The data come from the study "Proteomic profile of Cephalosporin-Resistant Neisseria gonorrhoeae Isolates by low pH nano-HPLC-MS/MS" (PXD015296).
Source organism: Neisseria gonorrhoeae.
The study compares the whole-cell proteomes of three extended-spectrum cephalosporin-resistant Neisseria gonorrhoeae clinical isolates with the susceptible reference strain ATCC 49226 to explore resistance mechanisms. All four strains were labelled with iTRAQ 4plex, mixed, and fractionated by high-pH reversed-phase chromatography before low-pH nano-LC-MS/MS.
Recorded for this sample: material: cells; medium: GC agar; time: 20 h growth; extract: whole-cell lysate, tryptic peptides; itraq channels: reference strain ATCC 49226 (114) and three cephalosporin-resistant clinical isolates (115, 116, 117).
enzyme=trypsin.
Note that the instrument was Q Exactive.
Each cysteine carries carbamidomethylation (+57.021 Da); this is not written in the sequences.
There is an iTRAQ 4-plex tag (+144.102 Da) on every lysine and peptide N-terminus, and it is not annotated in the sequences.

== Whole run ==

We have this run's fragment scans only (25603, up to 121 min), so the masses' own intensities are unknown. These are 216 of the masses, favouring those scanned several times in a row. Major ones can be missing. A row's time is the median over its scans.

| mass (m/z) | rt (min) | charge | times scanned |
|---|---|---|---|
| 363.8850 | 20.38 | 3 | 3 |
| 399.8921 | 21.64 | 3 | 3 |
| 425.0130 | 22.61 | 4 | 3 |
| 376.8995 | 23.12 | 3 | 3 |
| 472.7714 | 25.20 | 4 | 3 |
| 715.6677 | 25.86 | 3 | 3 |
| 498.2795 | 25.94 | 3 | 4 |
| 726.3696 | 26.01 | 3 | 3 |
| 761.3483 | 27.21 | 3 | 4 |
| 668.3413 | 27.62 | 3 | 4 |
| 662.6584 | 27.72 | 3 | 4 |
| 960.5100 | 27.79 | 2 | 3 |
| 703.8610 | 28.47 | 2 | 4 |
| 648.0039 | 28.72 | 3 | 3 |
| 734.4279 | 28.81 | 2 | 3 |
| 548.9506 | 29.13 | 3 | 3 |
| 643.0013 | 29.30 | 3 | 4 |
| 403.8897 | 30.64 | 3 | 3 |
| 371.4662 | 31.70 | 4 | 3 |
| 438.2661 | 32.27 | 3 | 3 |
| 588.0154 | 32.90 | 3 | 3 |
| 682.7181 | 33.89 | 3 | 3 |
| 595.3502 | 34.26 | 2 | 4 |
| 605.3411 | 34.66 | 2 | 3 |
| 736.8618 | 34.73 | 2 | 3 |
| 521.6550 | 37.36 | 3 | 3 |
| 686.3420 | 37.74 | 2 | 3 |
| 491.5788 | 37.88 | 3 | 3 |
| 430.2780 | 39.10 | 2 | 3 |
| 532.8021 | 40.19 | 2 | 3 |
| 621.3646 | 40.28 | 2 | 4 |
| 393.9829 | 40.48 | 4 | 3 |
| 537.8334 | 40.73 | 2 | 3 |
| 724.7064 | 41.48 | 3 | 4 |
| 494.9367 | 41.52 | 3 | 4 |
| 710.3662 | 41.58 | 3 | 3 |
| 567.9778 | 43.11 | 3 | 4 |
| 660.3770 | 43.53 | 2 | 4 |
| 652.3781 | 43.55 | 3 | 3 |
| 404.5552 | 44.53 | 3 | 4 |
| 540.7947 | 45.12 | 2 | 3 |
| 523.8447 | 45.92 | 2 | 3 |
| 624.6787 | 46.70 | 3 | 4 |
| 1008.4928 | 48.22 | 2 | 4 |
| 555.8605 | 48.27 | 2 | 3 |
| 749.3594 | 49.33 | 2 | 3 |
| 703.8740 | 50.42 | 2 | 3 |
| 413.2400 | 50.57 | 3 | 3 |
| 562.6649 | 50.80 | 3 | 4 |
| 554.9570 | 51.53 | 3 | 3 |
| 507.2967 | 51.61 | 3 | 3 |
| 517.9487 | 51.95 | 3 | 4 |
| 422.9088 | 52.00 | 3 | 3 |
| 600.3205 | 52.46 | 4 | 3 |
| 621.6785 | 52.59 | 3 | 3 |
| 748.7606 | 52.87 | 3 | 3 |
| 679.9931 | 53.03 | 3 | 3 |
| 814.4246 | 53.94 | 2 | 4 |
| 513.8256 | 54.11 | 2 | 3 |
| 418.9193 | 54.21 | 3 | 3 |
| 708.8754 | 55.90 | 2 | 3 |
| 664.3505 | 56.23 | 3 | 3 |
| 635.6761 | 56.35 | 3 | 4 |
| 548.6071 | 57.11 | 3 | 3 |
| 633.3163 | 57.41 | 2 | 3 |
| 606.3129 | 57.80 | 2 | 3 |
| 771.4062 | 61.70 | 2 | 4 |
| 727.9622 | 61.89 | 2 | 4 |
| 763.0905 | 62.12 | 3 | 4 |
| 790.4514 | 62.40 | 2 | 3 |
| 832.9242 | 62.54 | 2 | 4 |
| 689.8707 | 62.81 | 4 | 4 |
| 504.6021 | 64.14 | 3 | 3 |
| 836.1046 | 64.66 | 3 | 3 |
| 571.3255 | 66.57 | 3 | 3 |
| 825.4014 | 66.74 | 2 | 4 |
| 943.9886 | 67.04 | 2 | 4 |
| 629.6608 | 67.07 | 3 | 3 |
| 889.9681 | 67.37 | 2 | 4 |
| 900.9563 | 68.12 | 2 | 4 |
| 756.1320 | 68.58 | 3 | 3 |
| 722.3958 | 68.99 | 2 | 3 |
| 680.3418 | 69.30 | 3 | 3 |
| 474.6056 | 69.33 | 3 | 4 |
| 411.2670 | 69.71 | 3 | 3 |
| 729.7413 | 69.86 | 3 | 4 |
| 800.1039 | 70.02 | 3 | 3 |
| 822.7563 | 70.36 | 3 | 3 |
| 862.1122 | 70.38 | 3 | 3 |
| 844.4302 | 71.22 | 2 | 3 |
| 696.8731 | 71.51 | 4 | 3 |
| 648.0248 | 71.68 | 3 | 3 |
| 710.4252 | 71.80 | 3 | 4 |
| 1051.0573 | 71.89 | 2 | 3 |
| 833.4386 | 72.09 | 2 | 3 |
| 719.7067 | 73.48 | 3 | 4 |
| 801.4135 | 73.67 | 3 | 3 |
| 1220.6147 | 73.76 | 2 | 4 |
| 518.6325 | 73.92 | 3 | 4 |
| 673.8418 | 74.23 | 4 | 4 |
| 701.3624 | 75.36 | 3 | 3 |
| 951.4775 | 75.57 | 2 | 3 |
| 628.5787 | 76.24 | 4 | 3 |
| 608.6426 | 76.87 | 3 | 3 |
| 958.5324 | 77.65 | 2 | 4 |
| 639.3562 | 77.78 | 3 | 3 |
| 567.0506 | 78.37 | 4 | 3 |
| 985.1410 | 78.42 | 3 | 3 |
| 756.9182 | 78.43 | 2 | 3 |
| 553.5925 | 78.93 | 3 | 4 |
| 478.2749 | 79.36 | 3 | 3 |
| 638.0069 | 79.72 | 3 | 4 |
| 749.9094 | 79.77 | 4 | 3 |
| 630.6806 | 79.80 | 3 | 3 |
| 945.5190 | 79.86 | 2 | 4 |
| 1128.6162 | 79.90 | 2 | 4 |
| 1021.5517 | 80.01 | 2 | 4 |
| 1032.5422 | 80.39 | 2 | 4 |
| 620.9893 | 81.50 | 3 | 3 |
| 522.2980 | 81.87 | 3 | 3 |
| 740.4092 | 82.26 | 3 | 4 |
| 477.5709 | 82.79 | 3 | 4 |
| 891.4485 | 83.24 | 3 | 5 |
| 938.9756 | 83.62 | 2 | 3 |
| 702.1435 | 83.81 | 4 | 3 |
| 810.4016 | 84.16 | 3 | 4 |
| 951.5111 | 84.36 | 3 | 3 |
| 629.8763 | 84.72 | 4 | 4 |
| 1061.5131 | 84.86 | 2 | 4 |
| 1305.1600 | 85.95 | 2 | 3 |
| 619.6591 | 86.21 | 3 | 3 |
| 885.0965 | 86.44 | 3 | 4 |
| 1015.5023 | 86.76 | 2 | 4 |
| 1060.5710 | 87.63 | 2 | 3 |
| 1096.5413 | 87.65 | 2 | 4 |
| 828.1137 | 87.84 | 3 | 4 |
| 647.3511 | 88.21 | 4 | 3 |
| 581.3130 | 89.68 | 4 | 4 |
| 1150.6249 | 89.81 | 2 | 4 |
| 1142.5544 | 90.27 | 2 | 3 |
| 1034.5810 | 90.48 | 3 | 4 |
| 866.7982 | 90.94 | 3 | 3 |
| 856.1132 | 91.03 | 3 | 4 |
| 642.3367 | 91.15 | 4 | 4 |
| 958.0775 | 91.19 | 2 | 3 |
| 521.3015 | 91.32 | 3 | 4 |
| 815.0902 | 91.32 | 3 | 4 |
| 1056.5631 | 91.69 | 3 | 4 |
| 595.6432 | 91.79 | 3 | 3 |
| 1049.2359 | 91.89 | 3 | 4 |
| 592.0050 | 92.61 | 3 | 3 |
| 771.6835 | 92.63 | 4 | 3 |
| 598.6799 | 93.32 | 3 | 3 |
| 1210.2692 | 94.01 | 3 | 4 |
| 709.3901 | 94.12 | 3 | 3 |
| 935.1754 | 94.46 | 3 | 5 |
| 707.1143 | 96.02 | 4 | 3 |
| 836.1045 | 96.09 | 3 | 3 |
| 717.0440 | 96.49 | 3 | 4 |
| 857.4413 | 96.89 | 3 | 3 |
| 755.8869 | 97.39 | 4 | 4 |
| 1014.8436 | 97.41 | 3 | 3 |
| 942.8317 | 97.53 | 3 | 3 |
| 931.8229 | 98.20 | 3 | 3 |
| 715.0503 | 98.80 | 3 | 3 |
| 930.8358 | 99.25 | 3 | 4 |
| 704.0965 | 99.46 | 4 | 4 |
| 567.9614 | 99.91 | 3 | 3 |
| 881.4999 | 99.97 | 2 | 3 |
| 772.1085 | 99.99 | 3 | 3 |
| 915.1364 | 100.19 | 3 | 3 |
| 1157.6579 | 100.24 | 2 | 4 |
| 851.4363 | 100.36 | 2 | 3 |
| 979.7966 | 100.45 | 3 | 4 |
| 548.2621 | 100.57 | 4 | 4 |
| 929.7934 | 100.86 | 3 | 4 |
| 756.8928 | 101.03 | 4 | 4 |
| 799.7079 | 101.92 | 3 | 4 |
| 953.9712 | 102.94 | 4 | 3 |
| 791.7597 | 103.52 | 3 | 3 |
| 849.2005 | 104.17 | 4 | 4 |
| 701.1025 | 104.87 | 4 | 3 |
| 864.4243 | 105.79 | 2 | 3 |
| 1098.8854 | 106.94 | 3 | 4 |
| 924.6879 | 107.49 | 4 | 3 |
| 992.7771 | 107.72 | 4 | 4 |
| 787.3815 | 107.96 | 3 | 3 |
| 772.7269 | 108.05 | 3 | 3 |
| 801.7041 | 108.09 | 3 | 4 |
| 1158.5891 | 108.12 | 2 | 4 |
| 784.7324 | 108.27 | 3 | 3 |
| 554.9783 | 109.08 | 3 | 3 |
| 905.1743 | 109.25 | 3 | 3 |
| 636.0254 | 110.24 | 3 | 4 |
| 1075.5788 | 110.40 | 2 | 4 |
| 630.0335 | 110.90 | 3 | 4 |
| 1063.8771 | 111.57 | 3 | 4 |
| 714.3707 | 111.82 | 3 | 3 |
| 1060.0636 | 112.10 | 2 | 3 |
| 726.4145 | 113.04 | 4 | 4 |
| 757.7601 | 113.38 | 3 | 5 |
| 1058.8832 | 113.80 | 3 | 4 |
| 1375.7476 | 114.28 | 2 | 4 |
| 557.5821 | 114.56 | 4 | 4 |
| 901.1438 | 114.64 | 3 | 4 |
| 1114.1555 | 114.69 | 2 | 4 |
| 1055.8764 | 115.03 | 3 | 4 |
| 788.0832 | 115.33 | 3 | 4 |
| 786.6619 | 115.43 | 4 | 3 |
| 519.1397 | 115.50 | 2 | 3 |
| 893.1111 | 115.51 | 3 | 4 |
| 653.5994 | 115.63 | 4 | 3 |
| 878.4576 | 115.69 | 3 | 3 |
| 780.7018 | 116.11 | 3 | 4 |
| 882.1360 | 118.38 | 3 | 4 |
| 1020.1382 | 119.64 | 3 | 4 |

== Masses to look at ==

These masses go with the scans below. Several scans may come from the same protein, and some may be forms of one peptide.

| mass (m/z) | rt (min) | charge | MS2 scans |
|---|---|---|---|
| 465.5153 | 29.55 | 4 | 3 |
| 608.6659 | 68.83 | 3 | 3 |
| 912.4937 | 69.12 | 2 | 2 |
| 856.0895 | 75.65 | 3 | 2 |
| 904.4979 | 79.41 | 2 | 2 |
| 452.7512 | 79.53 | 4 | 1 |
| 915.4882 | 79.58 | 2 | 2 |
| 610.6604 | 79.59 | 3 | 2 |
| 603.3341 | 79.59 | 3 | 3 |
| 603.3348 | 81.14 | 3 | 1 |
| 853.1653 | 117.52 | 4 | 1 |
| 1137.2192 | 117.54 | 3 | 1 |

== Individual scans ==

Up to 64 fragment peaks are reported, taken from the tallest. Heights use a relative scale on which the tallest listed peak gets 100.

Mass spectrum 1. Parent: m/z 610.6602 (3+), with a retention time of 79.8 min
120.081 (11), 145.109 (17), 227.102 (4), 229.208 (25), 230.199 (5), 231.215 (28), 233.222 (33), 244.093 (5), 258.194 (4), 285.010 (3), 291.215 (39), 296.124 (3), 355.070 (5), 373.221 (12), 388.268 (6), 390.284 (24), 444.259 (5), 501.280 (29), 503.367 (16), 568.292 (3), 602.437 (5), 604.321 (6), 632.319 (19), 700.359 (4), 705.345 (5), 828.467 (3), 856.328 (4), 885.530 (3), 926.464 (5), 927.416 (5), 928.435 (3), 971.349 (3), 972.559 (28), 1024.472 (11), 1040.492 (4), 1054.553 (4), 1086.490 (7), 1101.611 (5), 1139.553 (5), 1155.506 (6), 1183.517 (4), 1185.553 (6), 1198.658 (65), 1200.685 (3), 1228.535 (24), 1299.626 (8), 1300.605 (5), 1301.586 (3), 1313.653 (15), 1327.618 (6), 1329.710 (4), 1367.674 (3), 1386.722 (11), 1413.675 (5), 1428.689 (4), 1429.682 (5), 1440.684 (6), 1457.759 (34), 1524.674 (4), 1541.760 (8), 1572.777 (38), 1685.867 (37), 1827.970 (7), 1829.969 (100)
Match: not identified

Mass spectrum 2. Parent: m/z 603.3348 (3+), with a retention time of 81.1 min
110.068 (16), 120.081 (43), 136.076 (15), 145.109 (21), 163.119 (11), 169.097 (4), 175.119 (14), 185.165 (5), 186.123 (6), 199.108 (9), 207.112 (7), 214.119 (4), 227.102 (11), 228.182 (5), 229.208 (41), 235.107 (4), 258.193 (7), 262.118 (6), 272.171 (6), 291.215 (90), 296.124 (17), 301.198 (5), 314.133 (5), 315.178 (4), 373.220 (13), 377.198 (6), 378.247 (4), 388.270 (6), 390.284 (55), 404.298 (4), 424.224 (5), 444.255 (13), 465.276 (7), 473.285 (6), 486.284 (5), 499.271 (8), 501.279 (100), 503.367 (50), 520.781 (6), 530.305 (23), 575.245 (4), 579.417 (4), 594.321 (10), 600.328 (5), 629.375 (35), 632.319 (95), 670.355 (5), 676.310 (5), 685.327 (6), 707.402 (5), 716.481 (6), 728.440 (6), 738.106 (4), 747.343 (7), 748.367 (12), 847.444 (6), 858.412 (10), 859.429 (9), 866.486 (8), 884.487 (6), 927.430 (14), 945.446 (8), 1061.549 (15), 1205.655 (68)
Match: IDAGMPESFNVLVK
Assignment confidence: almost certain
Source protein: DNA-directed RNA polymerase subunit beta (rpoB, Q5F5R5)
Fragment matches: y1 = 291.215 | y2 = 390.284 | y3 = 503.367 | y5 = 716.481 | b1 = 258.193 | b2 = 373.220 | b3 = 444.255 | b4 = 501.279 | b5 = 632.319 | b7 = 858.412 | b8 = 945.446 | b8-H2O = 927.430 | a4 = 473.285 | internal-NV-CO = 186.123 | internal-PE-CO = 199.108 | internal-SF-CO = 207.112 | internal-NV = 214.119 | internal-PE = 227.102 | internal-SF = 235.107 | internal-FN = 262.118 | internal-PES-H2O = 296.124 | internal-PES = 314.133 | internal-PESFN = 575.245 | imm. F = 120.081 | tag ion = 145.109

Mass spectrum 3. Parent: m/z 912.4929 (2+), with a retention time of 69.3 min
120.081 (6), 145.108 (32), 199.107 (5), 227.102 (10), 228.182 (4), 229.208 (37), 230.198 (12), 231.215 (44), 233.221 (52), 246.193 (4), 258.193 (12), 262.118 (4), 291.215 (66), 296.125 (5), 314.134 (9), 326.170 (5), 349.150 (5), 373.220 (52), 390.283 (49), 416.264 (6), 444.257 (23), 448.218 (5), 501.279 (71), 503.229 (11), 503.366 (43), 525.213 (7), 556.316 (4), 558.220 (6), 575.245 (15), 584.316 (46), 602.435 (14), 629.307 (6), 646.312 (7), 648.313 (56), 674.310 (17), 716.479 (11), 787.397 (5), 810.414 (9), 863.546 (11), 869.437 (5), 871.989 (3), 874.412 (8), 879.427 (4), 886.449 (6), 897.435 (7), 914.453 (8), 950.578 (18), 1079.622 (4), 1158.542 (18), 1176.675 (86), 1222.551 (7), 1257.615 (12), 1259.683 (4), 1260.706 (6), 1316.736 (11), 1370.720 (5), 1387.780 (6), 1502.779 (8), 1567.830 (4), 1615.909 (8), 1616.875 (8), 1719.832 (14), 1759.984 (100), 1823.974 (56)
Compared with scan 2, the neutral mass is about 15.99 Da heavier. Recurring here: scan 2's b1, b2, b3, b4, y1, y2, y3 and y5. Moved by the same mass: scan 2's b5 to 648.313, b7 to 874.412.
Match: IDAGM(+15.99)PESFNVLVK
Assignment confidence: almost certain
Source protein: DNA-directed RNA polymerase subunit beta (rpoB, Q5F5R5)
Fragment matches: y1 = 291.215 | y2 = 390.283 | y3 = 503.366 | y4 = 602.435 | y5 = 716.479 | y6 = 863.546 | y7 = 950.578 | y8 = 1079.622 | y9 = 1176.675 | b1 = 258.193 | b2 = 373.220 | b3 = 444.257 | b4 = 501.279 | b5 = 648.313 | b7 = 874.412 | b10 = 1222.551 | y11-CH4SO = 1316.736 | b5-CH4SO = 584.316 | b7-CH4SO = 810.414 | b11-CH4SO = 1257.615 | a1 = 230.198 | a3 = 416.264 | parent = 1823.974 | internal-PE-CO = 199.107 | internal-PE = 227.102 | internal-FN = 262.118 | internal-PES-H2O = 296.125 | internal-PES = 314.134 | internal-SFN = 349.150 | internal-SFNV = 448.218 | internal-PESFN = 575.245 | internal-PESFNV = 674.310 | imm. F = 120.081 | tag ion = 145.108

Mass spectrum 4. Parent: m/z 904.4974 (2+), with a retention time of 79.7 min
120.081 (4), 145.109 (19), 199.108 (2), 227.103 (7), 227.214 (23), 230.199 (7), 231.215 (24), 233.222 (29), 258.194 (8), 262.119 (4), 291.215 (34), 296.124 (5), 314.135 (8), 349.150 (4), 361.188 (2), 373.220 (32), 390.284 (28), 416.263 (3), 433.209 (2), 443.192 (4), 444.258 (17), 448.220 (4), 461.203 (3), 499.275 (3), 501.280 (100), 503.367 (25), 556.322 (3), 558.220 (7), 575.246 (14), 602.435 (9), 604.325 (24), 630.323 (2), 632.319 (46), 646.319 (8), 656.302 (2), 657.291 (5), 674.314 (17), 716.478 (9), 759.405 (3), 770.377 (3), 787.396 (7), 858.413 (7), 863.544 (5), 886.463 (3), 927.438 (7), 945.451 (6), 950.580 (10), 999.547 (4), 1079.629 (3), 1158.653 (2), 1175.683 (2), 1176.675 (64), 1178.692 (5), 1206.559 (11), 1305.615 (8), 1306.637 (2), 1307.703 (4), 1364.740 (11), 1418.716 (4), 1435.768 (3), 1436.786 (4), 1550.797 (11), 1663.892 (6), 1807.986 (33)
The same neutral mass as scan 2, in a different charge state. Recurring here: scan 2's b4, b5, b7, b8, y1, y2, y3 and y5.
Match: IDAGMPESFNVLVK
Assignment confidence: almost certain
Source protein: DNA-directed RNA polymerase subunit beta (rpoB, Q5F5R5)
Fragment matches: y1 = 291.215 | y2 = 390.284 | y3 = 503.367 | y4 = 602.435 | y5 = 716.478 | y6 = 863.544 | y7 = 950.580 | y8 = 1079.629 | y9 = 1176.675 | y10 = 1307.703 | y11 = 1364.740 | y12 = 1435.768 | y13 = 1550.797 | b1 = 258.194 | b2 = 373.220 | b3 = 444.258 | b4 = 501.280 | b5 = 632.319 | b7 = 858.413 | b8 = 945.451 | b10 = 1206.559 | b11 = 1305.615 | b12 = 1418.716 | y9-H2O = 1158.653 | b8-H2O = 927.438 | a1 = 230.199 | a3 = 416.263 | a5 = 604.325 | parent = 1807.986 | internal-PE-CO = 199.108 | internal-PE = 227.103 | internal-FN = 262.119 | internal-PES-H2O = 296.124 | internal-PES = 314.135 | internal-SFN = 349.150 | internal-FNV = 361.188 | internal-SFNV = 448.220 | internal-PESF = 461.203 | internal-PESFN = 575.246 | internal-PESFNV = 674.314 | imm. F = 120.081 | tag ion = 145.109

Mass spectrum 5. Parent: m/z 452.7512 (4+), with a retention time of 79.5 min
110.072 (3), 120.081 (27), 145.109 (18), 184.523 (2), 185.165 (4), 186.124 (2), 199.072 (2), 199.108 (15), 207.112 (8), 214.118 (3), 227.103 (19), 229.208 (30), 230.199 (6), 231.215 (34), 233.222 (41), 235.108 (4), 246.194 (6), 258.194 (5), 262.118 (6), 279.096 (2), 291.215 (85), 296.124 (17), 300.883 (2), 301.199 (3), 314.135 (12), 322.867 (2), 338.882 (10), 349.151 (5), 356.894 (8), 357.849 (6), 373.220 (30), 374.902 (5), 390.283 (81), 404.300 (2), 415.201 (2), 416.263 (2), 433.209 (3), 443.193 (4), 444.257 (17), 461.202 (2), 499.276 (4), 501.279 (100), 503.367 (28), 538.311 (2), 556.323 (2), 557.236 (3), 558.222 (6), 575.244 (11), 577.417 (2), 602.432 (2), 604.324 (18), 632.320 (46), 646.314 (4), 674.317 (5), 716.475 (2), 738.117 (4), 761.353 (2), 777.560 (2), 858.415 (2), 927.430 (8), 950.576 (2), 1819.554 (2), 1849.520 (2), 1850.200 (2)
The same neutral mass as scan 4, at another charge and at about the same time. Shared peaks include scan 4's b5, b7, y1, y2, y3, y4, y5 and y7.
Match: IDAGMPESFNVLVK
Assignment confidence: almost certain
Source protein: DNA-directed RNA polymerase subunit beta (rpoB, Q5F5R5)
Fragment matches: y1 = 291.215 | y2 = 390.283 | y3 = 503.367 | y4 = 602.432 | y5 = 716.475 | y7 = 950.576 | b1 = 258.194 | b2 = 373.220 | b3 = 444.257 | b4 = 501.279 | b5 = 632.320 | b7 = 858.415 | b8-H2O = 927.430 | a1 = 230.199 | a3 = 416.263 | a5 = 604.324 | internal-NV-CO = 186.124 | internal-PE-CO = 199.108 | internal-SF-CO = 207.112 | internal-NV = 214.118 | internal-PE = 227.103 | internal-SF = 235.108 | internal-FN = 262.118 | internal-PES-H2O = 296.124 | internal-PES = 314.135 | internal-SFN = 349.151 | internal-PESF = 461.202 | internal-PESFN = 575.244 | internal-PESFNV = 674.317 | imm. F = 120.081 | tag ion = 145.109

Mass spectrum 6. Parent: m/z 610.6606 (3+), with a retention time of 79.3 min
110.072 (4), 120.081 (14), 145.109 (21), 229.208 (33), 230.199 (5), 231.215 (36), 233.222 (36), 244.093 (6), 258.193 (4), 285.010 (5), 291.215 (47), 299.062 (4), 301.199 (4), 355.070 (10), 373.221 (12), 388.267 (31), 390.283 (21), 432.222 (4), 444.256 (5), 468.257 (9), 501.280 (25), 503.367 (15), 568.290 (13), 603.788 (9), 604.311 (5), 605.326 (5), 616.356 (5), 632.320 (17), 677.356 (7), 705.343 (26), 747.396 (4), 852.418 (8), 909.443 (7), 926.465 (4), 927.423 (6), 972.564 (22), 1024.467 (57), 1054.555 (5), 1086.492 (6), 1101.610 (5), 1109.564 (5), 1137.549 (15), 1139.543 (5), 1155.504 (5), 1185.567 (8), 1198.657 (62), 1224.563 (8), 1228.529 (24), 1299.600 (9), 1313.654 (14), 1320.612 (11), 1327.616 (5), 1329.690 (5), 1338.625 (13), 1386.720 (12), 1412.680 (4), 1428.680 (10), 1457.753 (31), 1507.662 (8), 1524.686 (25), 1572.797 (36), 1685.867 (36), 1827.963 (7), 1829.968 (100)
Against scan 2, this peptide measures about 21.98 Da heavier. Recurring here: scan 2's b1, b2, b3, b4, b5, y1, y2 and y3.
Match: IDAGMPESFNVLVK and a sodium ion in place of a proton (+21.982 Da), position not fixed by the fragments
Assignment confidence: highly likely
Source protein: DNA-directed RNA polymerase subunit beta (rpoB, Q5F5R5)
Fragment matches: y1 = 291.215 | y2 = 390.283 | y3 = 503.367 | y8 = 1101.610 | y9 = 1198.657 | y10 = 1329.690 | y11 = 1386.720 | y12 = 1457.753 | y13 = 1572.797 | b1 = 258.193 | b2 = 373.221 | b3 = 444.256 | b4 = 501.280 | b5 = 632.320 | b10 = 1228.529 | b11 = 1327.616 | a1 = 230.199 | parent = 1829.968 | internal-DAG = 244.093 | imm. F = 120.081 | tag ion = 145.109

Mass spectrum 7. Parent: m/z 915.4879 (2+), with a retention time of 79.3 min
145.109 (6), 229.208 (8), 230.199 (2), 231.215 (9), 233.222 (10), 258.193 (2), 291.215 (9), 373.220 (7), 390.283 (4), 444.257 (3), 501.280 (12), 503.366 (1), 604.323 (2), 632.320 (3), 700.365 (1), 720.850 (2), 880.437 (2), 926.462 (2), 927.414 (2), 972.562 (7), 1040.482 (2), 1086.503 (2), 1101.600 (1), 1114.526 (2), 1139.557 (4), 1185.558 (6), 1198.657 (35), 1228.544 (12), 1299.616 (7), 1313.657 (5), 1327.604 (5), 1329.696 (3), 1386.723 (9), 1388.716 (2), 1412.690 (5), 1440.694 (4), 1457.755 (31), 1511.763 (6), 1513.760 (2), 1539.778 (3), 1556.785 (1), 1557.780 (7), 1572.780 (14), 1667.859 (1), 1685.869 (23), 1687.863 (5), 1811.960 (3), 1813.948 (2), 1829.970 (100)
Same neutral mass as scan 6, in a different charge state and at about the same time. Shared peaks include that scan's y2, y3, y8, y9, y10, y11, y12 and y13.
Match: IDAGMPESFNVLVK + a sodium ion in place of a proton (+21.982 Da) (site open)
Assignment confidence: highly likely
Source protein: DNA-directed RNA polymerase subunit beta (rpoB, Q5F5R5)
Fragment matches: y1 = 291.215 | y2 = 390.283 | y3 = 503.366 | y8 = 1101.600 | y9 = 1198.657 | y10 = 1329.696 | y11 = 1386.723 | y12 = 1457.755 | y13 = 1572.780 | b1 = 258.193 | b2 = 373.220 | b3 = 444.257 | b4 = 501.280 | b5 = 632.320 | b10 = 1228.544 | b11 = 1327.604 | b12 = 1440.694 | a1 = 230.199 | a5 = 604.323 | a11 = 1299.616 | a12 = 1412.690 | parent = 1829.970 | tag ion = 145.109

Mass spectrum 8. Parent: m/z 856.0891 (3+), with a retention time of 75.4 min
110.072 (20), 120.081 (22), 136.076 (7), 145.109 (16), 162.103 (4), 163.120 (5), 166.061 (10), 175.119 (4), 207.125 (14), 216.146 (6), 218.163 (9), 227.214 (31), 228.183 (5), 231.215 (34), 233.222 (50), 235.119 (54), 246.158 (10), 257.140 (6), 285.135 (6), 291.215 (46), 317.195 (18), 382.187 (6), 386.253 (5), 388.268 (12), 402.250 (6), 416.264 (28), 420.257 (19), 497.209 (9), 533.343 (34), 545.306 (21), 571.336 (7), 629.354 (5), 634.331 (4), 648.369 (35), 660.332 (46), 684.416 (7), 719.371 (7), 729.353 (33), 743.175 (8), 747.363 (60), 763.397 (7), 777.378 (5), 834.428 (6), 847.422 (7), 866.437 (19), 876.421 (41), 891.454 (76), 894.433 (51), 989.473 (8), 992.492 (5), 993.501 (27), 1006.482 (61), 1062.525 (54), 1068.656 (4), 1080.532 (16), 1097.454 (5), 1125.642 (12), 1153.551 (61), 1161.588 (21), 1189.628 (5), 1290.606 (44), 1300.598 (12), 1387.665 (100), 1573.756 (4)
Match: TAVEDSFVSVPHFN(+0.98)GADDLEK
Assignment confidence: almost certain
Source protein: DUF4065 domain-containing protein (E8M63_12625, A0A1D3IRT9)
Fragment matches: y1 = 291.215 | y2 = 420.257 | y3 = 533.343 | y4 = 648.369 | y5 = 763.397 | y6 = 834.428 | y7 = 891.454 | y8 = 1006.482 | y9 = 1153.551 | y10 = 1290.606 | y11 = 1387.665 | y13 = 1573.756 | b1 = 246.158 | b2 = 317.195 | b3 = 416.264 | b4 = 545.306 | b5 = 660.332 | b6 = 747.363 | b7 = 894.433 | b8 = 993.501 | b9 = 1080.532 | y2-H2O = 402.250 | b6-H2O = 729.353 | b7-H2O = 876.421 | b9-H2O = 1062.525 | b10-H2O = 1161.588 | a1 = 218.163 | a3 = 388.268 | a6 = 719.371 | a7 = 866.437 | internal-PH-CO = 207.125 | internal-PH = 235.119 | internal-HF-CO = 257.140 | internal-HF = 285.135 | internal-PHF = 382.187 | imm. H = 110.072 | imm. F = 120.081 | tag ion = 145.109

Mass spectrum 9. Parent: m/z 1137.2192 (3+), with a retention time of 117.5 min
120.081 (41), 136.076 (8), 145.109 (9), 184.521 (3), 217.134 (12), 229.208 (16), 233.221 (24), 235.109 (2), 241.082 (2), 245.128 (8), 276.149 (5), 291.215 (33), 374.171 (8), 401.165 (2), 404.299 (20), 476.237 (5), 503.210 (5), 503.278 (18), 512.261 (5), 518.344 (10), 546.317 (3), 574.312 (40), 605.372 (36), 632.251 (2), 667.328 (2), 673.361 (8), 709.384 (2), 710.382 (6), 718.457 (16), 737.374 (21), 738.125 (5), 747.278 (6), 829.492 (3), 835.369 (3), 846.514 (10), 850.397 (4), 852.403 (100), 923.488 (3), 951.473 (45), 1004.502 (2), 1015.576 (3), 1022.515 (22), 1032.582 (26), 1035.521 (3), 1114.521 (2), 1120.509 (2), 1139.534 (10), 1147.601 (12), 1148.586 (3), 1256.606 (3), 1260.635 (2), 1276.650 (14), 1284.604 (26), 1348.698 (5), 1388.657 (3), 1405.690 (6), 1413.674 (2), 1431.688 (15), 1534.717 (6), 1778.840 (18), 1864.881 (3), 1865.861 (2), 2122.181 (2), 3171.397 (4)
Match: MLNAYDVADFFLSPFEEEDGEQISNLK
Assignment confidence: almost certain
Source protein: DUF4065 domain-containing protein (E8M63_12625, A0A1D3IRT9)
Fragment matches: y1 = 291.215 | y2 = 404.299 | y3 = 518.344 | y4 = 605.372 | y5 = 718.457 | y6 = 846.514 | y8 = 1032.582 | y9 = 1147.601 | y10 = 1276.650 | y11 = 1405.690 | y12 = 1534.717 | y14 = 1778.840 | b1 = 276.149 | b3 = 503.278 | b4 = 574.312 | b5 = 737.374 | b6 = 852.403 | b7 = 951.473 | b8 = 1022.515 | b10 = 1284.604 | b11 = 1431.688 | y6-NH3 = 829.492 | y11-NH3 = 1388.657 | b6-NH3 = 835.369 | b8-H2O = 1004.502 | b9-NH3 = 1120.509 | b11-H2O = 1413.674 | a4 = 546.317 | a5 = 709.384 | a10 = 1256.606 | internal-PF-CO = 217.134 | internal-AY = 235.109 | internal-PF = 245.128 | internal-PFE = 374.171 | internal-DVAD = 401.165 | internal-PFEE = 503.210 | internal-PFEEE = 632.251 | internal-PFEEED = 747.278 | imm. F = 120.081 | imm. Y = 136.076 | tag ion = 145.109

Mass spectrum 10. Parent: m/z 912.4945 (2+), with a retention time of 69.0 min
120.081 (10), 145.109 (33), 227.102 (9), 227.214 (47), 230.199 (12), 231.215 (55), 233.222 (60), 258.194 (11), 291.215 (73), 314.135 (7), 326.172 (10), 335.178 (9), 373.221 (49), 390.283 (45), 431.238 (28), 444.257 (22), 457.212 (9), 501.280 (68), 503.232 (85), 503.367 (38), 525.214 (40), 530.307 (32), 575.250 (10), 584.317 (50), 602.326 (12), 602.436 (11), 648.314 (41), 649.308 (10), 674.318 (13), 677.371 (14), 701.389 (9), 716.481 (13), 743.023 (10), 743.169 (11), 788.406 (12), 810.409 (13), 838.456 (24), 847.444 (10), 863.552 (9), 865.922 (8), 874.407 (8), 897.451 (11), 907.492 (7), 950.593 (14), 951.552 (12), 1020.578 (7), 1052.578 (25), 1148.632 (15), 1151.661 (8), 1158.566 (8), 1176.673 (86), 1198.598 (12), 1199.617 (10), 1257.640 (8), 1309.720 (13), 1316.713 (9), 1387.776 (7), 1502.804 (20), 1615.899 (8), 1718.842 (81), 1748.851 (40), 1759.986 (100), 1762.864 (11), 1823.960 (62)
The same precursor as scan 3 and at about the same time. Shared peaks include that scan's b7, y1, y2, y3, y4, y5, y6 and y9.
Match: IDAGM(+15.99)PESFNVLVK
Assignment confidence: almost certain
Source protein: DNA-directed RNA polymerase subunit beta (rpoB, Q5F5R5)
Fragment matches: y1 = 291.215 | y2 = 390.283 | y3 = 503.367 | y4 = 602.436 | y5 = 716.481 | y6 = 863.552 | y9 = 1176.673 | b1 = 258.194 | b2 = 373.221 | b3 = 444.257 | b4 = 501.280 | b5 = 648.314 | b7 = 874.407 | y12-CH4SO = 1387.776 | y13-CH4SO = 1502.804 | b5-CH4SO = 584.317 | b7-CH4SO = 810.409 | a1 = 230.199 | internal-PES = 314.135 | internal-PESFN = 575.250 | internal-PESFNV = 674.318 | imm. F = 120.081 | tag ion = 145.109

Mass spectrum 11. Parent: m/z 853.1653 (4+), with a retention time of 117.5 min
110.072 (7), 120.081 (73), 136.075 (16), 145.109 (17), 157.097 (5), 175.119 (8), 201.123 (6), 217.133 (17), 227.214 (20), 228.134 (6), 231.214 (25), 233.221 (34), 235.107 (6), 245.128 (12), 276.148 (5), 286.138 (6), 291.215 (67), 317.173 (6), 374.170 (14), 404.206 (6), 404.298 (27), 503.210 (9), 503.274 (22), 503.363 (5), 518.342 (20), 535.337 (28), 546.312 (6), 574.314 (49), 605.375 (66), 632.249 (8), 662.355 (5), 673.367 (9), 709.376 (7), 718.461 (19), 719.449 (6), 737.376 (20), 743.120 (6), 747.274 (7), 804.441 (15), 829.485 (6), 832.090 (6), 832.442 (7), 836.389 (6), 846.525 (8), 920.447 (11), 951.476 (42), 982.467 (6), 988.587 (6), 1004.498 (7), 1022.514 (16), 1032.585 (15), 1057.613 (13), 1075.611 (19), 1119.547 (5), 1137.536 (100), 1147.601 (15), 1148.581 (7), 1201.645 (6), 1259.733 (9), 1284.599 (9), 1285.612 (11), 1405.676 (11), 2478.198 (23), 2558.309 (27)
Same neutral mass as scan 9, at another charge and at about the same time. The peaks in common include that scan's y2, y3, y4, y5, y6, y8, y9 and y11.
Match: MLNAYDVADFFLSPFEEEDGEQISNLK
Assignment confidence: almost certain
Source protein: DUF4065 domain-containing protein (E8M63_12625, A0A1D3IRT9)
Fragment matches: y1 = 291.215 | y2 = 404.298 | y3 = 518.342 | y4 = 605.375 | y5 = 718.461 | y6 = 846.525 | y8 = 1032.585 | y9 = 1147.601 | y11 = 1405.676 | b1 = 276.148 | b3 = 503.274 | b4 = 574.314 | b5 = 737.376 | b7 = 951.476 | b8 = 1022.514 | b9 = 1137.536 | b10 = 1284.599 | y6-NH3 = 829.485 | b8-H2O = 1004.498 | b9-H2O = 1119.547 | internal-LS = 201.123 | internal-PF-CO = 217.133 | internal-LN = 228.134 | internal-AY = 235.107 | internal-PF = 245.128 | internal-DVA = 286.138 | internal-PFE = 374.170 | internal-PFEE = 503.210 | imm. F = 120.081 | imm. Y = 136.075 | tag ion = 145.109 | b10 iso1 = 1285.612

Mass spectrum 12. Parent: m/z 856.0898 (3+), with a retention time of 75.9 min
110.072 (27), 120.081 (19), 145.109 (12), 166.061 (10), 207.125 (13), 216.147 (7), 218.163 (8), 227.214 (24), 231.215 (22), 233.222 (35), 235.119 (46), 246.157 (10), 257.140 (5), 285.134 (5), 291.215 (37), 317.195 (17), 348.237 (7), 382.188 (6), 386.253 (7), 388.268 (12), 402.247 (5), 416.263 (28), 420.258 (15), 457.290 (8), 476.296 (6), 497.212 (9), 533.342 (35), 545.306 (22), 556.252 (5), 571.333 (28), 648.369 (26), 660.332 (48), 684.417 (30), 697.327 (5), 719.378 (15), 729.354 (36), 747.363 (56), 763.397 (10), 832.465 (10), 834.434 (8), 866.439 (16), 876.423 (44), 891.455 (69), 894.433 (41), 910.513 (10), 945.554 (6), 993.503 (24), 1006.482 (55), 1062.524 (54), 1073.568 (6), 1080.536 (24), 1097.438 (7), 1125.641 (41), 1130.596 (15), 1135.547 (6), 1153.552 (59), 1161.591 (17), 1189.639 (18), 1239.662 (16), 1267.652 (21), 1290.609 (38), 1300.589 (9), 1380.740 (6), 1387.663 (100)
Same precursor as scan 8. The peaks in common include scan 8's y4, y5, y6, y7, y8, y9, y10 and y11.
Match: TAVEDSFVSVPHFN(+0.98)GADDLEK
Assignment confidence: almost certain
Source protein: DUF4065 domain-containing protein (E8M63_12625, A0A1D3IRT9)
Fragment matches: y1 = 291.215 | y2 = 420.258 | y3 = 533.342 | y4 = 648.369 | y5 = 763.397 | y6 = 834.434 | y7 = 891.455 | y8 = 1006.482 | y9 = 1153.552 | y10 = 1290.609 | y11 = 1387.663 | b1 = 246.157 | b2 = 317.195 | b3 = 416.263 | b4 = 545.306 | b5 = 660.332 | b6 = 747.363 | b7 = 894.433 | b8 = 993.503 | b9 = 1080.536 | y2-H2O = 402.247 | y9-H2O = 1135.547 | b6-H2O = 729.354 | b7-H2O = 876.423 | b9-H2O = 1062.524 | b10-H2O = 1161.591 | a1 = 218.163 | a3 = 388.268 | a7 = 866.439 | internal-PH-CO = 207.125 | internal-PH = 235.119 | internal-HF-CO = 257.140 | internal-HF = 285.134 | internal-PHF = 382.188 | internal-PHFN(+0.98) = 497.212 | imm. H = 110.072 | imm. F = 120.081 | tag ion = 145.109

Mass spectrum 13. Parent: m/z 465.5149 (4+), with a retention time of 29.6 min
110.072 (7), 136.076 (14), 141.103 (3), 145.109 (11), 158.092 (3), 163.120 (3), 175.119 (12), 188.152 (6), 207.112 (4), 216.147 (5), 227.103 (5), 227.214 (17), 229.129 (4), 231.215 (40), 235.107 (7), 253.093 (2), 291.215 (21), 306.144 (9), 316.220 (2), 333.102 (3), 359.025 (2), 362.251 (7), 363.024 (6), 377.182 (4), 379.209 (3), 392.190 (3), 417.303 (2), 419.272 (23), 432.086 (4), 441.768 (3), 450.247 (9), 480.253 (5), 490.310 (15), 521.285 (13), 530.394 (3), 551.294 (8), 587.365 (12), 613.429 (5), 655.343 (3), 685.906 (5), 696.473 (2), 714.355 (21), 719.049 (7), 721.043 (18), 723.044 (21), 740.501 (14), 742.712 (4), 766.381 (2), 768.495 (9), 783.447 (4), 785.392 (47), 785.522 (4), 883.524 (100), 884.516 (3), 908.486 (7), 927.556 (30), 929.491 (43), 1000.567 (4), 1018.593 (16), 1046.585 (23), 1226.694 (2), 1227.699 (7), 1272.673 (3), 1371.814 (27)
Match: none found

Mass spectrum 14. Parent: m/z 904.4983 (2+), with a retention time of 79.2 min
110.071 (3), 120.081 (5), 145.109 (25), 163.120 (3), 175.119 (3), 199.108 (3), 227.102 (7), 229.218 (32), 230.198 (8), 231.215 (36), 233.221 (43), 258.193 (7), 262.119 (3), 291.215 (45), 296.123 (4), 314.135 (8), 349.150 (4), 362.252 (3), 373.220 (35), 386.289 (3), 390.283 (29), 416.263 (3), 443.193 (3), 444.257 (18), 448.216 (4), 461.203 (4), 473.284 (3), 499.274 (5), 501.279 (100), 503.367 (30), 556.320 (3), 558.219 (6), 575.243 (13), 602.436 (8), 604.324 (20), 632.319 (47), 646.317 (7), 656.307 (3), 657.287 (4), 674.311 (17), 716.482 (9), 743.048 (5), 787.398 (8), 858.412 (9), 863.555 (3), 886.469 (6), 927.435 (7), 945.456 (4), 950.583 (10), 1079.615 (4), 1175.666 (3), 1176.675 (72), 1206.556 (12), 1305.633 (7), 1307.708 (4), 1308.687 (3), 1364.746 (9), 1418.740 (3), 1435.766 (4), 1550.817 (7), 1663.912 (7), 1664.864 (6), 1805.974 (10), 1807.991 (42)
Same neutral mass as scan 2, in a different charge state, but 2 min earlier. Shared peaks include scan 2's b4, b5, b7, b8, y1, y2, y3 and y5.
Match: IDAGMPESFNVLVK
Assignment confidence: almost certain
Source protein: DNA-directed RNA polymerase subunit beta (rpoB, Q5F5R5)
Fragment matches: y1 = 291.215 | y2 = 390.283 | y3 = 503.367 | y4 = 602.436 | y5 = 716.482 | y6 = 863.555 | y7 = 950.583 | y8 = 1079.615 | y9 = 1176.675 | y10 = 1307.708 | y11 = 1364.746 | y12 = 1435.766 | y13 = 1550.817 | b1 = 258.193 | b2 = 373.220 | b3 = 444.257 | b4 = 501.279 | b5 = 632.319 | b7 = 858.412 | b8 = 945.456 | b10 = 1206.556 | b11 = 1305.633 | y12-NH3 = 1418.740 | b8-H2O = 927.435 | a1 = 230.198 | a3 = 416.263 | a4 = 473.284 | a5 = 604.324 | parent = 1807.991 | internal-PE-CO = 199.108 | internal-PE = 227.102 | internal-FN = 262.119 | internal-PES-H2O = 296.123 | internal-PES = 314.135 | internal-SFN = 349.150 | internal-SFNV = 448.216 | internal-PESF = 461.203 | internal-PESFN = 575.243 | internal-PESFNV = 674.311 | imm. F = 120.081 | tag ion = 145.109

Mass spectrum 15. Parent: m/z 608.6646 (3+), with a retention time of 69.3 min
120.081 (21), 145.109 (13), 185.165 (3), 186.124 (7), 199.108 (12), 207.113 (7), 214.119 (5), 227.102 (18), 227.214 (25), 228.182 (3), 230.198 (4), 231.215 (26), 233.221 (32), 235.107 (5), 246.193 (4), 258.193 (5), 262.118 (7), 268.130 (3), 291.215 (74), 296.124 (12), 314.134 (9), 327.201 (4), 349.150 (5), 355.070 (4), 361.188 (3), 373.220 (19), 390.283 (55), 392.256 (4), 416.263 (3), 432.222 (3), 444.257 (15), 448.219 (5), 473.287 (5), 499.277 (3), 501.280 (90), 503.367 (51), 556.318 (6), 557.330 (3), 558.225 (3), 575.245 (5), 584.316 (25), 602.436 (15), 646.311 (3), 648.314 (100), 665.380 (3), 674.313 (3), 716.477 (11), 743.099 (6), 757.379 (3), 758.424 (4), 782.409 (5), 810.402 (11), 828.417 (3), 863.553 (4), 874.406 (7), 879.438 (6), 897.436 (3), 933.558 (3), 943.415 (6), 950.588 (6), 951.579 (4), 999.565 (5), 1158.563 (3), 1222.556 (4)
Same neutral mass as scan 3, in a different charge state and at about the same time. Shared peaks include scan 3's b10, y1, y2, y3, y4, y5, y6 and y7.
Match: IDAGM(+15.99)PESFNVLVK
Assignment confidence: almost certain
Source protein: DNA-directed RNA polymerase subunit beta (rpoB, Q5F5R5)
Fragment matches: y1 = 291.215 | y2 = 390.283 | y3 = 503.367 | y4 = 602.436 | y5 = 716.477 | y6 = 863.553 | y7 = 950.588 | b1 = 258.193 | b2 = 373.220 | b3 = 444.257 | b4 = 501.280 | b5 = 648.314 | b7 = 874.406 | b10 = 1222.556 | y7-NH3 = 933.558 | b5-CH4SO = 584.316 | a1 = 230.198 | a3 = 416.263 | a4 = 473.287 | internal-NV-CO = 186.124 | internal-PE-CO = 199.108 | internal-SF-CO = 207.113 | internal-NV = 214.119 | internal-PE = 227.102 | internal-SF = 235.107 | internal-FN = 262.118 | internal-PES-H2O = 296.124 | internal-PES = 314.134 | internal-NVL = 327.201 | internal-SFN = 349.150 | internal-FNV = 361.188 | internal-SFNV = 448.219 | internal-PESFN = 575.245 | internal-PESFNV = 674.313 | imm. F = 120.081 | tag ion = 145.109

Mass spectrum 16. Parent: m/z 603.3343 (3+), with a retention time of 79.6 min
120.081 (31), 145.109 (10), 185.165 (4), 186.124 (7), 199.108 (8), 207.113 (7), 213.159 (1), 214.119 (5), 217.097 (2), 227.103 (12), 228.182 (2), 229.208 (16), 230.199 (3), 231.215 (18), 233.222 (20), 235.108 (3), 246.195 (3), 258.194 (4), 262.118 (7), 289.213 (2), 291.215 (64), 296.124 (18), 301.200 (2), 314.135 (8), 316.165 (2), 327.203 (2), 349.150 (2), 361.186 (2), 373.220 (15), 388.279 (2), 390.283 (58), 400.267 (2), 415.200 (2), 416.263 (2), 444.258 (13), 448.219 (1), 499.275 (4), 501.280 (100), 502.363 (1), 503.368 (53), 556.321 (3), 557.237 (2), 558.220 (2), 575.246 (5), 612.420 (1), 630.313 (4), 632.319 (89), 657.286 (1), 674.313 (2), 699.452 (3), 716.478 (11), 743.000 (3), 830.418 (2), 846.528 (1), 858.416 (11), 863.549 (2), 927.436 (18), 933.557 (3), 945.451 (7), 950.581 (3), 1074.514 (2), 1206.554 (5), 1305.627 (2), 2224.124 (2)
Same neutral mass as scan 4, at another charge and at about the same time. The peaks in common include scan 4's b10, b11, y1, y2, y3, y5, y6 and y7.
Match: IDAGMPESFNVLVK
Assignment confidence: almost certain
Source protein: DNA-directed RNA polymerase subunit beta (rpoB, Q5F5R5)
Fragment matches: y1 = 291.215 | y2 = 390.283 | y3 = 503.368 | y5 = 716.478 | y6 = 863.549 | y7 = 950.581 | b1 = 258.194 | b2 = 373.220 | b3 = 444.258 | b4 = 501.280 | b5 = 632.319 | b7 = 858.416 | b8 = 945.451 | b10 = 1206.554 | b11 = 1305.627 | y5-NH3 = 699.452 | y6-NH3 = 846.528 | y7-NH3 = 933.557 | b8-H2O = 927.436 | b9-H2O = 1074.514 | a1 = 230.199 | a3 = 416.263 | a7 = 830.418 | internal-VL-CO = 185.165 | internal-NV-CO = 186.124 | internal-PE-CO = 199.108 | internal-SF-CO = 207.113 | internal-VL = 213.159 | internal-NV = 214.119 | internal-SF-H2O = 217.097 | internal-PE = 227.103 | internal-SF = 235.108 | internal-FN = 262.118 | internal-PES-H2O = 296.124 | internal-PES = 314.135 | internal-NVL = 327.203 | internal-SFN = 349.150 | internal-FNV = 361.186 | internal-SFNV = 448.219 | internal-PESFN = 575.246 | internal-PESFNV = 674.313 | imm. F = 120.081 | tag ion = 145.109

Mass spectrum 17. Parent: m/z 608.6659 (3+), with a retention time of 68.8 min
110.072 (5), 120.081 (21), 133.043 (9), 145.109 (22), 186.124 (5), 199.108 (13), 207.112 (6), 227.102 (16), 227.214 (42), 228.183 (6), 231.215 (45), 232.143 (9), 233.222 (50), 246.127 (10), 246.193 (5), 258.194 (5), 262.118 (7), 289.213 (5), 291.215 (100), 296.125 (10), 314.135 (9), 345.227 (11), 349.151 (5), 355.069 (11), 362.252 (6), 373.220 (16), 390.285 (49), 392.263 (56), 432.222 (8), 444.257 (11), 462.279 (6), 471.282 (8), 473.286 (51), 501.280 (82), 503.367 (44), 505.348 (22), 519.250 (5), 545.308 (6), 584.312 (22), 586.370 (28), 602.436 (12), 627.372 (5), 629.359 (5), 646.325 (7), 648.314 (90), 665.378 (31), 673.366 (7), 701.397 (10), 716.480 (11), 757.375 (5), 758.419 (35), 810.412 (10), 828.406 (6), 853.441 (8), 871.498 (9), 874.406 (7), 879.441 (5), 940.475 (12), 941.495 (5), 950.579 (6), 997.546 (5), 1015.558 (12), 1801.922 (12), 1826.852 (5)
Same neutral mass as scan 10, in a different charge state and at about the same time. Shared peaks include that scan's b4, b5, b7, y1, y2, y3, y4 and y5.
Match: IDAGM(+15.99)PESFNVLVK
Assignment confidence: almost certain
Source protein: DNA-directed RNA polymerase subunit beta (rpoB, Q5F5R5)
Fragment matches: y1 = 291.215 | y2 = 390.285 | y3 = 503.367 | y4 = 602.436 | y5 = 716.480 | y7 = 950.579 | b1 = 258.194 | b2 = 373.220 | b3 = 444.257 | b4 = 501.280 | b5 = 648.314 | b7 = 874.406 | b5-CH4SO = 584.312 | b7-CH4SO = 810.412 | a2 = 345.227 | a4 = 473.286 | internal-PES-H2O = 296.125 | internal-PES = 314.135 | internal-SFN = 349.151 | imm. F = 120.081 | tag ion = 145.109

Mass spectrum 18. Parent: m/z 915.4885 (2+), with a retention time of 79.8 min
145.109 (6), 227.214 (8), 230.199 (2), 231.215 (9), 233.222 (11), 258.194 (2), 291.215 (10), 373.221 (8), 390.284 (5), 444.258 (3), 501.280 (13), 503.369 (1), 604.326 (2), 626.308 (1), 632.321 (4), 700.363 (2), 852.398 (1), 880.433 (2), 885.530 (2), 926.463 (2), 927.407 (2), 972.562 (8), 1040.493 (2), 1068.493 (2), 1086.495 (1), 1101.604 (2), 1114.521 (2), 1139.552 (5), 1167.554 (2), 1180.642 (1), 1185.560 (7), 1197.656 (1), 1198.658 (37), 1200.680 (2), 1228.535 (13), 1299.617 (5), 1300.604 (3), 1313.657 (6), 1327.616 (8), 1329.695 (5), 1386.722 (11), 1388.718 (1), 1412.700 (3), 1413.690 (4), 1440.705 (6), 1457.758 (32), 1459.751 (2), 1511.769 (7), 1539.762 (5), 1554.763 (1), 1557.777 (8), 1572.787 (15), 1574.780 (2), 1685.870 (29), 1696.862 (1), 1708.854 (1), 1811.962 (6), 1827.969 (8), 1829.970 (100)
Same neutral mass and time as scan 6, whose y2, y3, y8, y9, y10, y11, y12 and y13 recur. So it is probably the same peptide, although on its own this scan gives no match.
Match: no reliable match

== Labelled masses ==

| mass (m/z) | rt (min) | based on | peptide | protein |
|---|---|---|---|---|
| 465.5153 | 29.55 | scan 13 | unknown | - |
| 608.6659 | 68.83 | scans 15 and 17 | IDAGM(+15.99)PESFNVLVK | rpoB |
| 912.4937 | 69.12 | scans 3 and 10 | IDAGM(+15.99)PESFNVLVK | rpoB |
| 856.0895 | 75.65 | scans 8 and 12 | TAVEDSFVSVPHFN(+0.98)GADDLEK | DUF4065 domain-containing protein (A0A1D3IRT9) |
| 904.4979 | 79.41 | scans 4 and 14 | IDAGMPESFNVLVK | rpoB |
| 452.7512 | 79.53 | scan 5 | IDAGMPESFNVLVK | rpoB |
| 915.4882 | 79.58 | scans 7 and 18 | IDAGMPESFNVLVK with a sodium ion in place of a proton (+21.982 Da) (unlocalised) | rpoB |
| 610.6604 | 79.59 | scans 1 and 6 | IDAGMPESFNVLVK with a sodium ion in place of a proton (+21.982 Da) (unlocalised) | rpoB |
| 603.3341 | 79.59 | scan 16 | IDAGMPESFNVLVK | rpoB |
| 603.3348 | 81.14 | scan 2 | IDAGMPESFNVLVK | rpoB |
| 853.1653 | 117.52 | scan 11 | MLNAYDVADFFLSPFEEEDGEQISNLK | DUF4065 domain-containing protein (A0A1D3IRT9) |
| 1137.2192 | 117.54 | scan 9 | MLNAYDVADFFLSPFEEEDGEQISNLK | DUF4065 domain-containing protein (A0A1D3IRT9) |

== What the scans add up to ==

- Scans 8, 9, 11 and 12: 2 peptides of DUF4065 domain-containing protein (E8M63_12625, A0A1D3IRT9). These scans cover residues 1-27 and 155-175 of its 179 residues.